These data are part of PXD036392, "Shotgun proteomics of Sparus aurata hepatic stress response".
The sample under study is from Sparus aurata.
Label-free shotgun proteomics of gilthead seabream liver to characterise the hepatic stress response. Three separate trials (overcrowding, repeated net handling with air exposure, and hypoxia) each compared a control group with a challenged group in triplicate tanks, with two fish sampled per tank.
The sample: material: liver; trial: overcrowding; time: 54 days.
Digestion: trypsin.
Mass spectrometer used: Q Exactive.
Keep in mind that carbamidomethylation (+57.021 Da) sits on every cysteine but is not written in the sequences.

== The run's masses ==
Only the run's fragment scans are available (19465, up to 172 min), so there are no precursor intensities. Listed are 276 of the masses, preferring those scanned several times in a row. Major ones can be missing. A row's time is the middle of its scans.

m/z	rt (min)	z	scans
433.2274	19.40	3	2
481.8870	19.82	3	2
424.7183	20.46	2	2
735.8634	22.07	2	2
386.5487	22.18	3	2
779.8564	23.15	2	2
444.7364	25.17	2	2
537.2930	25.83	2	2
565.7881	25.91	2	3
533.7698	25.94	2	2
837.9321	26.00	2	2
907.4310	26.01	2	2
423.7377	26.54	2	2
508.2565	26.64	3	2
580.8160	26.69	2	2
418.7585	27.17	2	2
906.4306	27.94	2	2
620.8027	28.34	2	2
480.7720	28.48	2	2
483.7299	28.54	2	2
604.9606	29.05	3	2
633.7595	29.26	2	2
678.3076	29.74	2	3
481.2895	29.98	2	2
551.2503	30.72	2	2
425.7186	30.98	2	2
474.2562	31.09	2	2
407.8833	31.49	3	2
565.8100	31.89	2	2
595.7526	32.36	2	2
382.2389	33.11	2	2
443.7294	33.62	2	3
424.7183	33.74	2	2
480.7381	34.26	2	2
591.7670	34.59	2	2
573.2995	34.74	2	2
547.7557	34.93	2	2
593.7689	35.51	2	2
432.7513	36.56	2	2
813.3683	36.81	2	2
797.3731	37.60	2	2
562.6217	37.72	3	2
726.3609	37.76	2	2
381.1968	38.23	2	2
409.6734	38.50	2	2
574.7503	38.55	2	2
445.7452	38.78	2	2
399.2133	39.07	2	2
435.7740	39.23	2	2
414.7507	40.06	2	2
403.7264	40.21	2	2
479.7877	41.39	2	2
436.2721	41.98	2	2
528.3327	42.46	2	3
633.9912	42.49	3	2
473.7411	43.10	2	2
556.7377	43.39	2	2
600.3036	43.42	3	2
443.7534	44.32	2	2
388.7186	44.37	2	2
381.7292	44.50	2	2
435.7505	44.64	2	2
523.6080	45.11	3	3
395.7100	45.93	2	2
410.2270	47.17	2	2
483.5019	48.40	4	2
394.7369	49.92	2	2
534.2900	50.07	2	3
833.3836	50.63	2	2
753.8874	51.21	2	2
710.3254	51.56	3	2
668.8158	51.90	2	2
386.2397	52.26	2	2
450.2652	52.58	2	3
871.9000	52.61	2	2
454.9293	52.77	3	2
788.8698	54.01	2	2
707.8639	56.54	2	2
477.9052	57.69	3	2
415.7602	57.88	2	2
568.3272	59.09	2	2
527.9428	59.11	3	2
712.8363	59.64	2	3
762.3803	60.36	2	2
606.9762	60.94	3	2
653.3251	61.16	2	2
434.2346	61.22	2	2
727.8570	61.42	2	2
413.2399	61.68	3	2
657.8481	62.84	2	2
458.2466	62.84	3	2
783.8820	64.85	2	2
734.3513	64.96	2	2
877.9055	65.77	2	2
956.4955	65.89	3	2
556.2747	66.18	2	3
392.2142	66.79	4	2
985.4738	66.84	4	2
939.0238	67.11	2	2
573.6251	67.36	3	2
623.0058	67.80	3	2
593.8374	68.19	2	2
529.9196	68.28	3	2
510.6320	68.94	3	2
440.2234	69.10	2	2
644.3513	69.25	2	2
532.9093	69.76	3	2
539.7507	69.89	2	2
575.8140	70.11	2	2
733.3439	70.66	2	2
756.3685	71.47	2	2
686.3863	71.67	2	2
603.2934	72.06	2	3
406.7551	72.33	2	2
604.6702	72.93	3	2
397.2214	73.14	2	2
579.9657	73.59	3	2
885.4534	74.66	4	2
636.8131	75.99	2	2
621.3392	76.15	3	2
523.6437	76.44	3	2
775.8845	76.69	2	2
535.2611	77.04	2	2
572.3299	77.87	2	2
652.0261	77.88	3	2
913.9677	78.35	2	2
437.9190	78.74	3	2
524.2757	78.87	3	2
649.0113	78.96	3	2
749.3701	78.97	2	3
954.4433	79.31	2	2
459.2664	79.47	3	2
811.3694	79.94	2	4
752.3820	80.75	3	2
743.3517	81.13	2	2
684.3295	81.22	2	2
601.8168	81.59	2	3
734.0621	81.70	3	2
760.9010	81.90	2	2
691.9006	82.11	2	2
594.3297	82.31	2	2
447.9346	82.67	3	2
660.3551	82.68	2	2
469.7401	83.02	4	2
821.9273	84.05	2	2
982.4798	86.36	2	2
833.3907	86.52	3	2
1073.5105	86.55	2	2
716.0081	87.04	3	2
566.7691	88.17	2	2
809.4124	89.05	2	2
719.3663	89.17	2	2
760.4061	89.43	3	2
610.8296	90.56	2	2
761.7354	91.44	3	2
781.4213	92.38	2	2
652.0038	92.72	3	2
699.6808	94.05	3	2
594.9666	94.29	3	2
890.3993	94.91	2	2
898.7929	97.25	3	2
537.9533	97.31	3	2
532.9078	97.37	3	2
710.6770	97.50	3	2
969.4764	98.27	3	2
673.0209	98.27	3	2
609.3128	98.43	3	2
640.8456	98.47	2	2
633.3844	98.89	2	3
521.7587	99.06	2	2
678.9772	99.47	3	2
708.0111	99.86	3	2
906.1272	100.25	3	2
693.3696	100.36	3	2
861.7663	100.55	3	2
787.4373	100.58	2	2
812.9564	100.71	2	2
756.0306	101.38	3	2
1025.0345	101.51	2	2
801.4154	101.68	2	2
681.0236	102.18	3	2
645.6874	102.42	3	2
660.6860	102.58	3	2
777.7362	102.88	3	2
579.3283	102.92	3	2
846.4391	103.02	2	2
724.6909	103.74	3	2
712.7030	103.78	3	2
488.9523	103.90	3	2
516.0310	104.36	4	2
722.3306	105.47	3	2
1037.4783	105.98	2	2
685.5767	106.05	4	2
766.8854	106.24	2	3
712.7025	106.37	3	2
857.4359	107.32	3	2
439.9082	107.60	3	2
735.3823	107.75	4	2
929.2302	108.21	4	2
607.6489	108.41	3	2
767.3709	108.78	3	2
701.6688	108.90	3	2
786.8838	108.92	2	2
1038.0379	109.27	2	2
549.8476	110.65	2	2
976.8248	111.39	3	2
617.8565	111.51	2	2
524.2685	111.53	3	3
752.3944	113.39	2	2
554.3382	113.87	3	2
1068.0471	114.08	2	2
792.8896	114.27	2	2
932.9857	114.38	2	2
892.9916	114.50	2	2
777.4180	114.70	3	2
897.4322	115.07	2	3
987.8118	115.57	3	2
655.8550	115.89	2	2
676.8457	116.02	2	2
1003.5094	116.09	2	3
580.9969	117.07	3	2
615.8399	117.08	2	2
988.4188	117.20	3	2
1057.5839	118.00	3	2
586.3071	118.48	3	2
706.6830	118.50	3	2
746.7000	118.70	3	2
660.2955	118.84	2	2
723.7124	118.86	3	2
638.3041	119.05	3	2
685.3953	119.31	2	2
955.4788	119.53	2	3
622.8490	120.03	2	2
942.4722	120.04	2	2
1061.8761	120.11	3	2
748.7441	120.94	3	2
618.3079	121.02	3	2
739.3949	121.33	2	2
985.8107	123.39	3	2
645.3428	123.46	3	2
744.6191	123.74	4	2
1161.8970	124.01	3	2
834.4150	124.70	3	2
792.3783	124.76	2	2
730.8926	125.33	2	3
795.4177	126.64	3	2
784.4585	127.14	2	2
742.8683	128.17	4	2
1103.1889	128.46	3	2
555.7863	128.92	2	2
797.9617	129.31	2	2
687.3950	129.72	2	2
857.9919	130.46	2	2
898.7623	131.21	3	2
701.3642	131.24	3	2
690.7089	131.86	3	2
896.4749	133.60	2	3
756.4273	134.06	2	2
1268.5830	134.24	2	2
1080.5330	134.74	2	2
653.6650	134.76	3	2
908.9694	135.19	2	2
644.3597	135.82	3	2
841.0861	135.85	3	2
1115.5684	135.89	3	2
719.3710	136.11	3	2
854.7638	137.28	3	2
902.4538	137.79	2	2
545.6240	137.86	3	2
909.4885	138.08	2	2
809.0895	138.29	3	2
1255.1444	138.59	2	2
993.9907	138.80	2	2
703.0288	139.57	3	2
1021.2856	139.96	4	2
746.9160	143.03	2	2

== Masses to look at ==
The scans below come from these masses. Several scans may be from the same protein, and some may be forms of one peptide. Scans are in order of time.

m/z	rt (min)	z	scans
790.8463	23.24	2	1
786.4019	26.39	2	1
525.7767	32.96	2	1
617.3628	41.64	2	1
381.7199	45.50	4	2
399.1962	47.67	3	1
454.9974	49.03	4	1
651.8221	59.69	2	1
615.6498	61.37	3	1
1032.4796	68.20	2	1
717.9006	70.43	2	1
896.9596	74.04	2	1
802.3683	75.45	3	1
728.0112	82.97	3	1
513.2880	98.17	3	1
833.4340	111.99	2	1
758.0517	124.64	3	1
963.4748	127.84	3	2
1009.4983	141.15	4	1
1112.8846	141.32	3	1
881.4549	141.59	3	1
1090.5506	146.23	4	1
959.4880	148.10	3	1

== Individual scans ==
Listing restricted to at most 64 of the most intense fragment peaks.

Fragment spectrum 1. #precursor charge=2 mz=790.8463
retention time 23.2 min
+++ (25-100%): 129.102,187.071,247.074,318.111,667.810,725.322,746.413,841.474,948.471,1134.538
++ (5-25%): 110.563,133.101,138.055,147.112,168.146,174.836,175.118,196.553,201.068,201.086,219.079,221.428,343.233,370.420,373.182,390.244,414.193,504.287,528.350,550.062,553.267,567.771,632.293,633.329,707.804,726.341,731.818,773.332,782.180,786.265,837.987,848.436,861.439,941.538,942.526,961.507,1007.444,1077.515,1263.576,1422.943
Matched peaks: 1134.538 is y10, 948.471 is y8, 247.074 is b2, 318.111 is b3, 746.413 is y6, 187.071 is int. DA, 667.810 is y12²⁺, 129.102 is y1-H2O, 725.322 is y13²⁺, 567.771 is y10²⁺, 632.293 is y11²⁺, 861.439 is y7, 1077.515 is y9, 504.287 is y4, 633.329 is y5, 201.086 is int. AE, 1263.576 is y11, 147.112 is y1, 219.079 is a2, 390.244 is y3
Shortlist:
  MDAEGESDLENSRK 99%

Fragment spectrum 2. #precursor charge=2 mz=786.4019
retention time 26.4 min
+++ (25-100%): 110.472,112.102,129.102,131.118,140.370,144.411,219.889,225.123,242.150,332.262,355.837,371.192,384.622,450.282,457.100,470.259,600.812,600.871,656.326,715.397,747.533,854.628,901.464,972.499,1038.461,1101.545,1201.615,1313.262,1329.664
Matched peaks: 1101.545 is y9, 371.192 is b3, 242.150 is b2, 715.397 is y5, 1329.664 is y11, 972.499 is y8, 600.812 is y10²⁺, 470.259 is b4, 450.282 is y3, 656.326 is y11-H2O²⁺, 901.464 is y7, 129.102 is y1-H2O, 225.123 is b2-NH3
Shortlist:
  LQEVEAADQHFRK at M+1 99%

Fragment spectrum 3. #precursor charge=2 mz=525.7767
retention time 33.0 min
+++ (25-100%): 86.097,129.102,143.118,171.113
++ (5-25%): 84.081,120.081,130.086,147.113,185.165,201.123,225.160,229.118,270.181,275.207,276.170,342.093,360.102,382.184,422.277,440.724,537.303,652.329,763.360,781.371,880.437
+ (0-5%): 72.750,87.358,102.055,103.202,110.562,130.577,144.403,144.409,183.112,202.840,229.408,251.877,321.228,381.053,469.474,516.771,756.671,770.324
Matched peaks: 143.118 is a2, 86.097 is imm(L/I), 129.102 is y1-H2O, 171.113 is b2, 781.371 is y6, 652.329 is y5, 84.081 is imm(K-NH3), 201.123 is int. VE-CO, 422.277 is y3, 275.207 is y2, 880.437 is y7, 229.118 is int. VE, 440.724 is y7²⁺, 276.170 is int. FK, 130.086 is y1-NH3, 342.093 is int. EDD-H2O, 537.303 is y4, 270.181 is b3, 763.360 is y6-H2O, 120.081 is imm(F), 360.102 is int. EDD, 147.113 is y1, 382.184 is y6-H2O²⁺, 102.055 is imm(E), 516.771 is precursor-H2O²⁺
Shortlist:
  GLVEDDFKK 99%

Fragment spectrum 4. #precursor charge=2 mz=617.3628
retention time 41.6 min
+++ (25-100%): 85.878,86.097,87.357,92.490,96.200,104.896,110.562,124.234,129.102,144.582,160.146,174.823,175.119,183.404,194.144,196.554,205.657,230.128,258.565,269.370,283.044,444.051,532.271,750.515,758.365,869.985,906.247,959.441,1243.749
Matched peaks: none
Shortlist: none found

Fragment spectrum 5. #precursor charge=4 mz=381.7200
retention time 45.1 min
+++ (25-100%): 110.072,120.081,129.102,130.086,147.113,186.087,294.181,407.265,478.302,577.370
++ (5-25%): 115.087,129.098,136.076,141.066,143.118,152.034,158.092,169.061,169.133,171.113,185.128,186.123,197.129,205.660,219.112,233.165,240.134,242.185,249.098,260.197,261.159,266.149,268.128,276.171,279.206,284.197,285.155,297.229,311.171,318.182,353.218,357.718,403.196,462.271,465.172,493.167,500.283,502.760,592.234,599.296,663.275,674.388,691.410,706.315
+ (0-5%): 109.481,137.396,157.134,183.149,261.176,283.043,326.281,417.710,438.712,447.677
Matched peaks: 129.102 is y1-H2O, 147.113 is y1, 120.081 is imm(F), 478.302 is y4, 130.086 is y1-NH3, 407.265 is y3, 577.370 is y5, 110.072 is imm(H), 260.197 is y2, 242.185 is b2, 318.182 is int. VAF, 706.315 is int. PVQDEH, 357.718 is y6²⁺
Shortlist:
  LKPVQDEHVAFIK 99%

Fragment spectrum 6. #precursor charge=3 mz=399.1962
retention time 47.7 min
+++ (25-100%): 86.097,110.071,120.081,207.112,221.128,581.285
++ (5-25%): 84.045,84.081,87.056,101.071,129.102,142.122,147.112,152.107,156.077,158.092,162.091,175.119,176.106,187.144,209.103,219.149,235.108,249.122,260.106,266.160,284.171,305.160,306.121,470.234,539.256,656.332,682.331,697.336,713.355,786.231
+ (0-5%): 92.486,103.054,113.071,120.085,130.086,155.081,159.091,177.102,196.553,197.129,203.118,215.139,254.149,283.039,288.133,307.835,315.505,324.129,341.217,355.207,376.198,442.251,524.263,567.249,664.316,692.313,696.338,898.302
Matched peaks: 120.081 is imm(F), 207.112 is a2, 110.071 is imm(H), 713.355 is y7, 470.234 is y4, 147.112 is y1, 129.102 is y1-H2O, 266.160 is y2-H2O, 284.171 is y2, 84.081 is imm(K-NH3), 235.108 is b2, 656.332 is y6, 324.129 is int. DAH, 355.207 is y3, 130.086 is y1-NH3
Shortlist:
  SFTFGSVDAHK 99%

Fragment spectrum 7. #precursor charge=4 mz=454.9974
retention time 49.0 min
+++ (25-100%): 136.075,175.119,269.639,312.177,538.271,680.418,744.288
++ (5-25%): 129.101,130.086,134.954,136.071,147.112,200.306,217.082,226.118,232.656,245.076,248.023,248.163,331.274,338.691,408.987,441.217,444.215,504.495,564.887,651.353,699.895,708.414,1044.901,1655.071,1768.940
Matched peaks: 538.271 is y4, 269.639 is y4²⁺, 312.177 is y2, 680.418 is a6, 175.119 is y1, 441.217 is y3, 708.414 is b6, 651.353 is y5
Shortlist:
  LNRPQVITDELPEHR 90%

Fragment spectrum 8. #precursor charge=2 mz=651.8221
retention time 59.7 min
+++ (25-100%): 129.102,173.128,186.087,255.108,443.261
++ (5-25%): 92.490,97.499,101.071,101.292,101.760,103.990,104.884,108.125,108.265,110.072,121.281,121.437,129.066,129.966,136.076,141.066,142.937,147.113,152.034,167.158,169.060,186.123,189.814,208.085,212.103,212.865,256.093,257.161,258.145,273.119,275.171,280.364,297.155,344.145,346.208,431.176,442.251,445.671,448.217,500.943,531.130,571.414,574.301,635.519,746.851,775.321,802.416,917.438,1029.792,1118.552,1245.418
Matched peaks: 443.261 is y4, 129.102 is y1-H2O, 186.087 is b2, 255.108 is b3-H2O, 297.155 is int. PAQ, 917.438 is y8, 169.060 is b2-NH3, 574.301 is y5, 147.113 is y1, 258.145 is y2-NH3, 273.119 is b3, 275.171 is y2, 431.176 is int. SIDD, 802.416 is y7, 344.145 is int. IDD, 257.161 is y2-H2O, 101.071 is imm(Q), 346.208 is y3, 256.093 is b3-NH3
Shortlist:
  GQSIDDIMPAQK 99%

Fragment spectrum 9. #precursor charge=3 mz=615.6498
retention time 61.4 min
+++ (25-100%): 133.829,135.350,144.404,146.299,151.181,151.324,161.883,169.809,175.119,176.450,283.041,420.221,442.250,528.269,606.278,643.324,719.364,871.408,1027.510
Matched peaks: 1027.510 is b9, 606.278 is y6, 528.269 is b4, 420.221 is y4, 719.364 is y7, 871.408 is b7, 175.119 is y1
Shortlist:
  RNWANTQVGVLADGTSR 90%

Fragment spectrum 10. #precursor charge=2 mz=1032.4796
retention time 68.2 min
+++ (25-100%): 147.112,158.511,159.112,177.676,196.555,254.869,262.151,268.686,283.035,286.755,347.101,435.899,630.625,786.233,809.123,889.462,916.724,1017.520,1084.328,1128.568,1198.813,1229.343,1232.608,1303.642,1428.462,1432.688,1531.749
Matched peaks: 1232.608 is y12, 1432.688 is y14, 1017.520 is y10, 1303.642 is y13, 889.462 is y8, 1531.749 is y15, 159.112 is a2, 347.101 is int. EGC, 147.112 is y1
Shortlist:
  SVEGCVEASQGATNDEGLLK 90%

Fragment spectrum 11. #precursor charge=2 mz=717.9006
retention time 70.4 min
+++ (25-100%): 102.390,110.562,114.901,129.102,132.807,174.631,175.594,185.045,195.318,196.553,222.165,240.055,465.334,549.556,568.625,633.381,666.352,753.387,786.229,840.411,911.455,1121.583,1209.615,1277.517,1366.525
Matched peaks: 911.455 is y9, 753.387 is y7, 666.352 is y6, 1121.583 is y11, 840.411 is y8
Shortlist:
  LISPLASSPAEPPR 90%

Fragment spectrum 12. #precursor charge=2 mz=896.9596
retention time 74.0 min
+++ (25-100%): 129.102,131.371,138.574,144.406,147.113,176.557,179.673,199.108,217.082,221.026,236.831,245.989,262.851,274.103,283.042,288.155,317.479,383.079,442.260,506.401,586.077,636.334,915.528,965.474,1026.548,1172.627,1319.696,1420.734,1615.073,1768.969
Matched peaks: 274.103 is b3, 129.102 is y1-H2O, 1172.627 is y11, 915.528 is y9, 1319.696 is y12, 147.113 is y1, 1420.734 is y13, 1026.548 is y10-NH3, 217.082 is b2
Shortlist:
  TDGVTFEQANGTQIIAK 90%

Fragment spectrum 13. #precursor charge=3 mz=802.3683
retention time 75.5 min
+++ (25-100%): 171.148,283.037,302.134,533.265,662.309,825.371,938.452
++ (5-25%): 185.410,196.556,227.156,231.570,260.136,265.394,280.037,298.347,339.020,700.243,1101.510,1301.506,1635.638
Matched peaks: 825.371 is y6, 533.265 is y4, 938.452 is y7, 662.309 is y5, 171.148 is a2, 1101.510 is y8
Shortlist:
  VVTTGVCQTDNEYLYETEQR 90%

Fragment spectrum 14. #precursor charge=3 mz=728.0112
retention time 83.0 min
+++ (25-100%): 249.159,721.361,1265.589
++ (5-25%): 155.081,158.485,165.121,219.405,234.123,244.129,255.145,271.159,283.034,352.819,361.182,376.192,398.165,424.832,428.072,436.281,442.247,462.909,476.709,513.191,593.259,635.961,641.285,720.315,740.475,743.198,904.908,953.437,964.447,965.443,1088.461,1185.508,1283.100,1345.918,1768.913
Matched peaks: 721.361 is y7, 249.159 is a2, 1265.589 is y13, 398.165 is int. PGGAD, 155.081 is int. PG, 635.961 is y20³⁺, 513.191 is int. PGGADD, 965.443 is y10 iso1, 964.447 is y10, 376.192 is y4, 953.437 is y20²⁺, 904.908 is y19²⁺, 244.129 is int. DK, 361.182 is y7²⁺
Shortlist:
  YIPGGADDKPGFGADPFTGSGR 90%

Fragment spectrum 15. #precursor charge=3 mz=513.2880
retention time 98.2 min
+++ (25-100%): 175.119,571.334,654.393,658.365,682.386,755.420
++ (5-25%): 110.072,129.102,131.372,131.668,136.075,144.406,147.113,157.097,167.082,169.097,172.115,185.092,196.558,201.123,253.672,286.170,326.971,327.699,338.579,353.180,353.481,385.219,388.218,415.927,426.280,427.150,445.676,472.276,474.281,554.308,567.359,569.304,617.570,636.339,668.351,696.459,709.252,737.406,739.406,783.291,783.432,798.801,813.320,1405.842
Matched peaks: 755.420 is y6, 571.334 is y4, 654.393 is a6, 682.386 is b6, 175.119 is y1, 658.365 is y5, 185.092 is int. PS, 157.097 is int. PS-CO, 569.304 is b5, 385.219 is b3, 201.123 is a2, 286.170 is y4²⁺, 554.308 is y4-NH3, 737.406 is y6-H2O, 783.432 is b7, 474.281 is y3, 167.082 is int. PS-H2O
Shortlist:
  DLRPSLTPSPWLR 99%

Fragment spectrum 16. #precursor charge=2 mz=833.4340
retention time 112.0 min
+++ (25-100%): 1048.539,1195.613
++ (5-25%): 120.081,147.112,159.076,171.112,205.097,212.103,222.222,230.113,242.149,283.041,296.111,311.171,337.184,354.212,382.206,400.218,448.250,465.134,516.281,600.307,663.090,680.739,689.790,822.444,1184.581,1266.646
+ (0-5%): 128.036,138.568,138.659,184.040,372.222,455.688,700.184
Matched peaks: 1048.539 is y10, 1195.613 is y11, 1266.646 is y12, 822.444 is y8, 242.149 is b3, 230.113 is int. ASA, 120.081 is imm(F), 448.250 is y4, 171.112 is b2, 159.076 is int. AS, 600.307 is b7-H2O, 382.206 is b5-H2O, 212.103 is int. ASA-H2O, 311.171 is b4-H2O, 400.218 is b5, 372.222 is a5
Shortlist:
  GLASAAFPEGAFVSVSR 90%

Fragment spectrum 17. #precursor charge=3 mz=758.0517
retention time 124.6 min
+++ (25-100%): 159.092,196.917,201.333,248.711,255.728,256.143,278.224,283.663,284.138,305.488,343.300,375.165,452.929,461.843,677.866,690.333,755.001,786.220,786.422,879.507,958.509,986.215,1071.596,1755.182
Matched peaks: 958.509 is y8, 375.165 is int. PYN, 159.092 is imm(W), 1071.596 is y9, 677.866 is y11²⁺, 786.422 is y6
Shortlist:
  LPYNVSEDPWLTAHNFLQK 60%
  something else 40%

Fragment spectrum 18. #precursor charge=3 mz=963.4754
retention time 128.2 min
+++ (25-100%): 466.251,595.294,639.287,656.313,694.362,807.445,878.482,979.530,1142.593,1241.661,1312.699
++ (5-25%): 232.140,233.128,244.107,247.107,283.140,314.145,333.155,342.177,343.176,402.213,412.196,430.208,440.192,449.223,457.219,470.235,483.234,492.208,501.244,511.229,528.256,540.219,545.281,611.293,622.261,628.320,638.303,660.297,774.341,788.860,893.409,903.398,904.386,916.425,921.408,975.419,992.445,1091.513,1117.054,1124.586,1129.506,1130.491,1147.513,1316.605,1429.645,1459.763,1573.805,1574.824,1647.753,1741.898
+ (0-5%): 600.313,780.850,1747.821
Matched peaks: 466.251 is y4, 1142.593 is y10, 979.530 is y9, 694.362 is y6, 807.445 is y7, 878.482 is y8, 656.313 is b6, 1241.661 is y11, 595.294 is y5, 639.287 is b6-NH3, 1312.699 is y12, 528.256 is b5, 283.140 is int. PAN, 244.107 is b2, 1117.054 is y21²⁺, 1147.513 is b11, 1741.898 is y16, 1429.645 is b14, 343.176 is b3, 1459.763 is y13, 232.140 is y2, 1130.491 is b11-NH3, 457.219 is b4, 342.177 is int. GVNA, 501.244 is int. PANFA, 430.208 is int. PANF, 1129.506 is b11-H2O, 638.303 is b6-H2O, 314.145 is int. NAQ, 440.192 is b4-NH3, 916.425 is b8, 449.223 is y4-NH3, 511.229 is b5-NH3, 492.208 is int. PYSGS, 1124.586 is y10-H2O, 1573.805 is y14, 1647.753 is b16, 628.320 is a6, 333.155 is int. ANF, 600.313 is int. PANFAV
Shortlist:
  WGVNAQPYSGSPANFAVYTAIVEPHGR 99%

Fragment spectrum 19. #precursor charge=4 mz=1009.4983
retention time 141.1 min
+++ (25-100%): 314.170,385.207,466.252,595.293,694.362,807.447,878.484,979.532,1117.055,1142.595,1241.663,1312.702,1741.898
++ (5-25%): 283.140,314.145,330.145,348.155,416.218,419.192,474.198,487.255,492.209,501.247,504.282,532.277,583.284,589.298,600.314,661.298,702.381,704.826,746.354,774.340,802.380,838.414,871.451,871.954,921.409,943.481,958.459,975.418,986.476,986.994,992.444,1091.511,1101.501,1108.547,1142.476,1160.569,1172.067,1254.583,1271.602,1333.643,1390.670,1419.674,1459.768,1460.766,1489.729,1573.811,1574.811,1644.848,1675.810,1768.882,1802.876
Against scan 18, the neutral mass is about 1146.56 Da heavier. The peaks in common include scan 18's y9, y10, y11, y12, y13, y14, y16 and y21²⁺. Shifted by that mass: that scan's b2 to 1390.670 (b13 here), b3 to 1489.729 (b14 here), b6 to 1802.876 (b17 here).
Matched peaks: 466.252 is y4, 1142.595 is y10, 694.362 is y6, 807.447 is y7, 1117.055 is y21²⁺, 979.532 is y9, 878.484 is y8, 1241.663 is y11, 595.293 is y5, 1312.702 is y12, 314.170 is b3, 385.207 is b4, 1741.898 is y16, 1802.876 is b17, 1489.729 is b14, 871.954 is y16²⁺ iso1, 589.298 is b6, 283.140 is int. PAN, 492.209 is int. PYSGS, 348.155 is int. EAF, 1460.766 is y13 iso1, 1459.768 is y13, 1333.643 is b12, 871.451 is y16²⁺, 1108.547 is y21-NH3²⁺, 314.145 is int. NAQ, 1574.811 is y14 iso1, 504.282 is a5, 501.247 is int. PANFA, 532.277 is b5, 1573.811 is y14, 702.381 is b7, 943.481 is y18²⁺, 600.314 is int. PANFAV, 1644.848 is y15, 1390.670 is b13, 986.994 is y19²⁺, 330.145 is int. EAF-H2O
Shortlist:
  ALEAFGLDSDKWGVNAQPYSGSPANFAVYTAIVEPHGR 99%

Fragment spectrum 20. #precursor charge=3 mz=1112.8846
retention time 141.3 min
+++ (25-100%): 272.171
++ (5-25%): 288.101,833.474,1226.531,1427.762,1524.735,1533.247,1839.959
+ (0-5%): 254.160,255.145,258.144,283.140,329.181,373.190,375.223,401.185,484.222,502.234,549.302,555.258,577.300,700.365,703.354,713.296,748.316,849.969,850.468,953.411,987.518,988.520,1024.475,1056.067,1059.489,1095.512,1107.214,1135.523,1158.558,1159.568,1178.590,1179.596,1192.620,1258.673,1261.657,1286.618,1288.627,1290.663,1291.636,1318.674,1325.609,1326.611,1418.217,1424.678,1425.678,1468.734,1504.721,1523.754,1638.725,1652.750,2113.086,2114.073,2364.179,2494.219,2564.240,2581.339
Matched peaks: 272.171 is y2, 1533.247 is b28²⁺, 1226.531 is b10, 1524.735 is b28-NH3²⁺, 288.101 is b2, 850.468 is y16²⁺ iso1, 1638.725 is b14, 555.258 is b5-H2O, 1056.067 is y20²⁺, 849.969 is y16²⁺, 401.185 is b3, 953.411 is b8, 502.234 is b4, 255.145 is y2-NH3, 1468.734 is y27²⁺, 373.190 is a3, 254.160 is y2-H2O, 484.222 is b4-H2O, 1107.214 is precursor-NH3³⁺, 329.181 is int. NLT, 1258.673 is y12, 1418.217 is y26²⁺, 1192.620 is y22²⁺
Shortlist:
  [+42.0106]-MNLTAENHCIPLSDGNRIPLLGLGTYGDPR 90%
Another precursor seems to contribute: TVCIYGHLDVQPANIDDGWDTEPFTLVEK/3 at m/z 1111.53, with 375.223 is y3, 833.474 is y7, 1059.489 is b9, 1158.558 is b10, 1178.590 is y10, 1286.618 is b11

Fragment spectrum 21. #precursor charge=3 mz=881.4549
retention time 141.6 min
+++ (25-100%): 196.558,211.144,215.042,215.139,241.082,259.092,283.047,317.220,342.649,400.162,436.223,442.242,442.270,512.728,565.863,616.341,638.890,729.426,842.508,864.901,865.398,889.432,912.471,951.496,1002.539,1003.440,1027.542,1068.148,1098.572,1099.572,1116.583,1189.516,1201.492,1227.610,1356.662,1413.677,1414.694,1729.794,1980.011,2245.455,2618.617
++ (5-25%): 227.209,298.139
Matched peaks: 1027.542 is b9, 729.426 is y7, 616.341 is y6, 1356.662 is b12, 1116.583 is y10, 842.508 is y8, 1099.572 is y20²⁺, 1002.539 is y9, 1227.610 is b11, 1098.572 is b10, 259.092 is int. EE, 241.082 is int. EE-H2O, 1413.677 is b13, 317.220 is y3, 298.139 is b3-H2O
Shortlist:
  SVEEVDRLVAEEGLNCLINNAGIK 99%

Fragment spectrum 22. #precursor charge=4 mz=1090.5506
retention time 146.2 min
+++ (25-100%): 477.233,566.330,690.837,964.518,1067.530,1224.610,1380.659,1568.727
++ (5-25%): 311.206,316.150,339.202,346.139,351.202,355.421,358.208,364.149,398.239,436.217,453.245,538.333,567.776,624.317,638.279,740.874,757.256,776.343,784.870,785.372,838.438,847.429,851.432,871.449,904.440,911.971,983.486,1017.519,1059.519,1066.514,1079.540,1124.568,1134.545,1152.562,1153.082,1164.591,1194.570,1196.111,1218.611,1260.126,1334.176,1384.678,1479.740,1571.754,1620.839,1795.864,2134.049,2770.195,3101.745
Matched peaks: 1568.727 is y13, 1067.530 is y19²⁺, 1380.659 is b12, 566.330 is int. PAGINI, 690.837 is b12²⁺, 1224.610 is y23²⁺, 477.233 is b4, 964.518 is y8, 364.149 is b3, 346.139 is b3-H2O, 453.245 is int. PAGIN, 1079.540 is y9, 1479.740 is b13, 316.150 is int. SLD, 1795.864 is y15, 1152.562 is b10, 2134.049 is y19, 1260.126 is y24²⁺, 1134.545 is b10-H2O, 847.429 is b15²⁺, 339.202 is int. GIPA, 983.486 is y17²⁺, 1153.082 is b22-H2O²⁺, 785.372 is y13²⁺ iso1, 838.438 is b15-H2O²⁺, 1194.570 is y10, 351.202 is y3, 784.870 is y13²⁺, 624.317 is b11-H2O²⁺, 911.971 is b16-H2O²⁺, 851.432 is y7, 398.239 is int. GINI, 567.776 is b10-H2O²⁺
Shortlist:
  DTFLKPDFTSLDVLTFAGSGIPAGINIPNYDDIRQSEGFK 90%

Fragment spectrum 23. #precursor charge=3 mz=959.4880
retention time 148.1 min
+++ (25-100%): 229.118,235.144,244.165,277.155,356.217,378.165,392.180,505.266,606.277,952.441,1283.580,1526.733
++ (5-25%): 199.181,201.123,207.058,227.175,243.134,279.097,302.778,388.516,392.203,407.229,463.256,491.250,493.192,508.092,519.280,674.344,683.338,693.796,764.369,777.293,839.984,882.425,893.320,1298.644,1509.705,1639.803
Matched peaks: 1526.733 is y13, 952.441 is y8, 392.180 is b3, 244.165 is y2, 356.217 is int. IIE, 277.155 is int. LY, 606.277 is b5, 378.165 is int. DYV, 505.266 is int. DLYI, 229.118 is b2, 519.280 is int. YIIE, 683.338 is y5, 201.123 is a2, 199.181 is int. II-CO, 243.134 is int. IE, 1639.803 is y14, 1298.644 is y11, 407.229 is y3, 279.097 is int. DY, 882.425 is b7, 227.175 is int. II, 493.192 is int. DYVD, 491.250 is b4, 1509.705 is y13-NH3, 463.256 is a4
Shortlist:
  LDYVDLYIIELPMAFKPGDEFYPK 99%

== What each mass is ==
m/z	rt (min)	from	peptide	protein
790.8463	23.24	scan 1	MDAEGESDLENSRK	TLN1
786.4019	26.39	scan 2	LQEVEAADQHFRK at M+1	SNX1
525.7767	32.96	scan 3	GLVEDDFKK	SHMT1
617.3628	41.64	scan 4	not assigned	-
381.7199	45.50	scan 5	LKPVQDEHVAFIK	CPB1
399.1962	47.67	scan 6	SFTFGSVDAHK	DPP3
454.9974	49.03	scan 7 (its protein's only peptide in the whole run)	LNRPQVITDELPEHR	APMAP (rests on one peptide)
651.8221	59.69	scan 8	GQSIDDIMPAQK	CKB
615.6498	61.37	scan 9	RNWANTQVGVLADGTSR	Alcohol dehydrogenase 5-like (A0A671YHK2)
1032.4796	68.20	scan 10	SVEGCVEASQGATNDEGLLK	TLN1
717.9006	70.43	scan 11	LISPLASSPAEPPR	LDHB
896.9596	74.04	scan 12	TDGVTFEQANGTQIIAK	PLAA
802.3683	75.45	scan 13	VVTTGVCQTDNEYLYETEQR	Alcohol dehydrogenase 5-like (A0A671YHK2)
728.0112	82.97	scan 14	YIPGGADDKPGFGADPFTGSGR	PLAA
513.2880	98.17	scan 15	DLRPSLTPSPWLR	PFAS
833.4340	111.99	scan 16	GLASAAFPEGAFVSVSR	PLAA
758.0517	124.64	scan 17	LPYNVSEDPWLTAHNFLQK (uncertain)	PLAA, if the peptide is right
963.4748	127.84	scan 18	WGVNAQPYSGSPANFAVYTAIVEPHGR	SHMT1
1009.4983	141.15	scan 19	ALEAFGLDSDKWGVNAQPYSGSPANFAVYTAIVEPHGR	SHMT1
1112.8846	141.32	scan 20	[+42.0106]-MNLTAENHCIPLSDGNRIPLLGLGTYGDPR	NADP-dependent oxidoreductase domain-containing protein (A0A671YX22)
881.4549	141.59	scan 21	SVEEVDRLVAEEGLNCLINNAGIK	Si:dkey-12e7.4 (A0A671TX44)
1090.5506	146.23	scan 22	DTFLKPDFTSLDVLTFAGSGIPAGINIPNYDDIRQSEGFK	DPP3
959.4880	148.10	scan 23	LDYVDLYIIELPMAFKPGDEFYPK	NADP-dependent oxidoreductase domain-containing protein (A0A671YX22)

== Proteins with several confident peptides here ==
- Scans 1 and 10: 2 peptides of Talin 1 (TLN1, A0A671YDV1). These scans cover residues 749-768 and 845-858 of its 2544 residues.
- Scans 3, 18 and 19: 3 peptides of Serine hydroxymethyltransferase (SHMT1, A0A671WIA5). These scans cover residues 102-139 and 413-421 of its 485 residues.
- Scans 6 and 22: 2 peptides of Dipeptidyl peptidase 3 (DPP3, A0A671VN76). These scans cover residues 257-267 and 339-378 of its 699 residues.
- Scans 9 and 13: 2 peptides of Alcohol dehydrogenase 5-like (LOC115569221, A0A671YHK2). These scans cover residues 72-91 and 149-165 of its 415 residues.
- Scans 12, 14 and 16: 3 peptides of Phospholipase A2-activating protein (PLAA, A0A671YXC1). These scans cover residues 22-38, 476-497 and 539-555 of its 799 residues. Scan 17 may belong here too.
- Scans 20 and 23: 2 peptides of NADP-dependent oxidoreductase domain-containing protein (LOC115587196, A0A671YX22). These scans cover residues 1-30 and 111-134 of its 292 residues.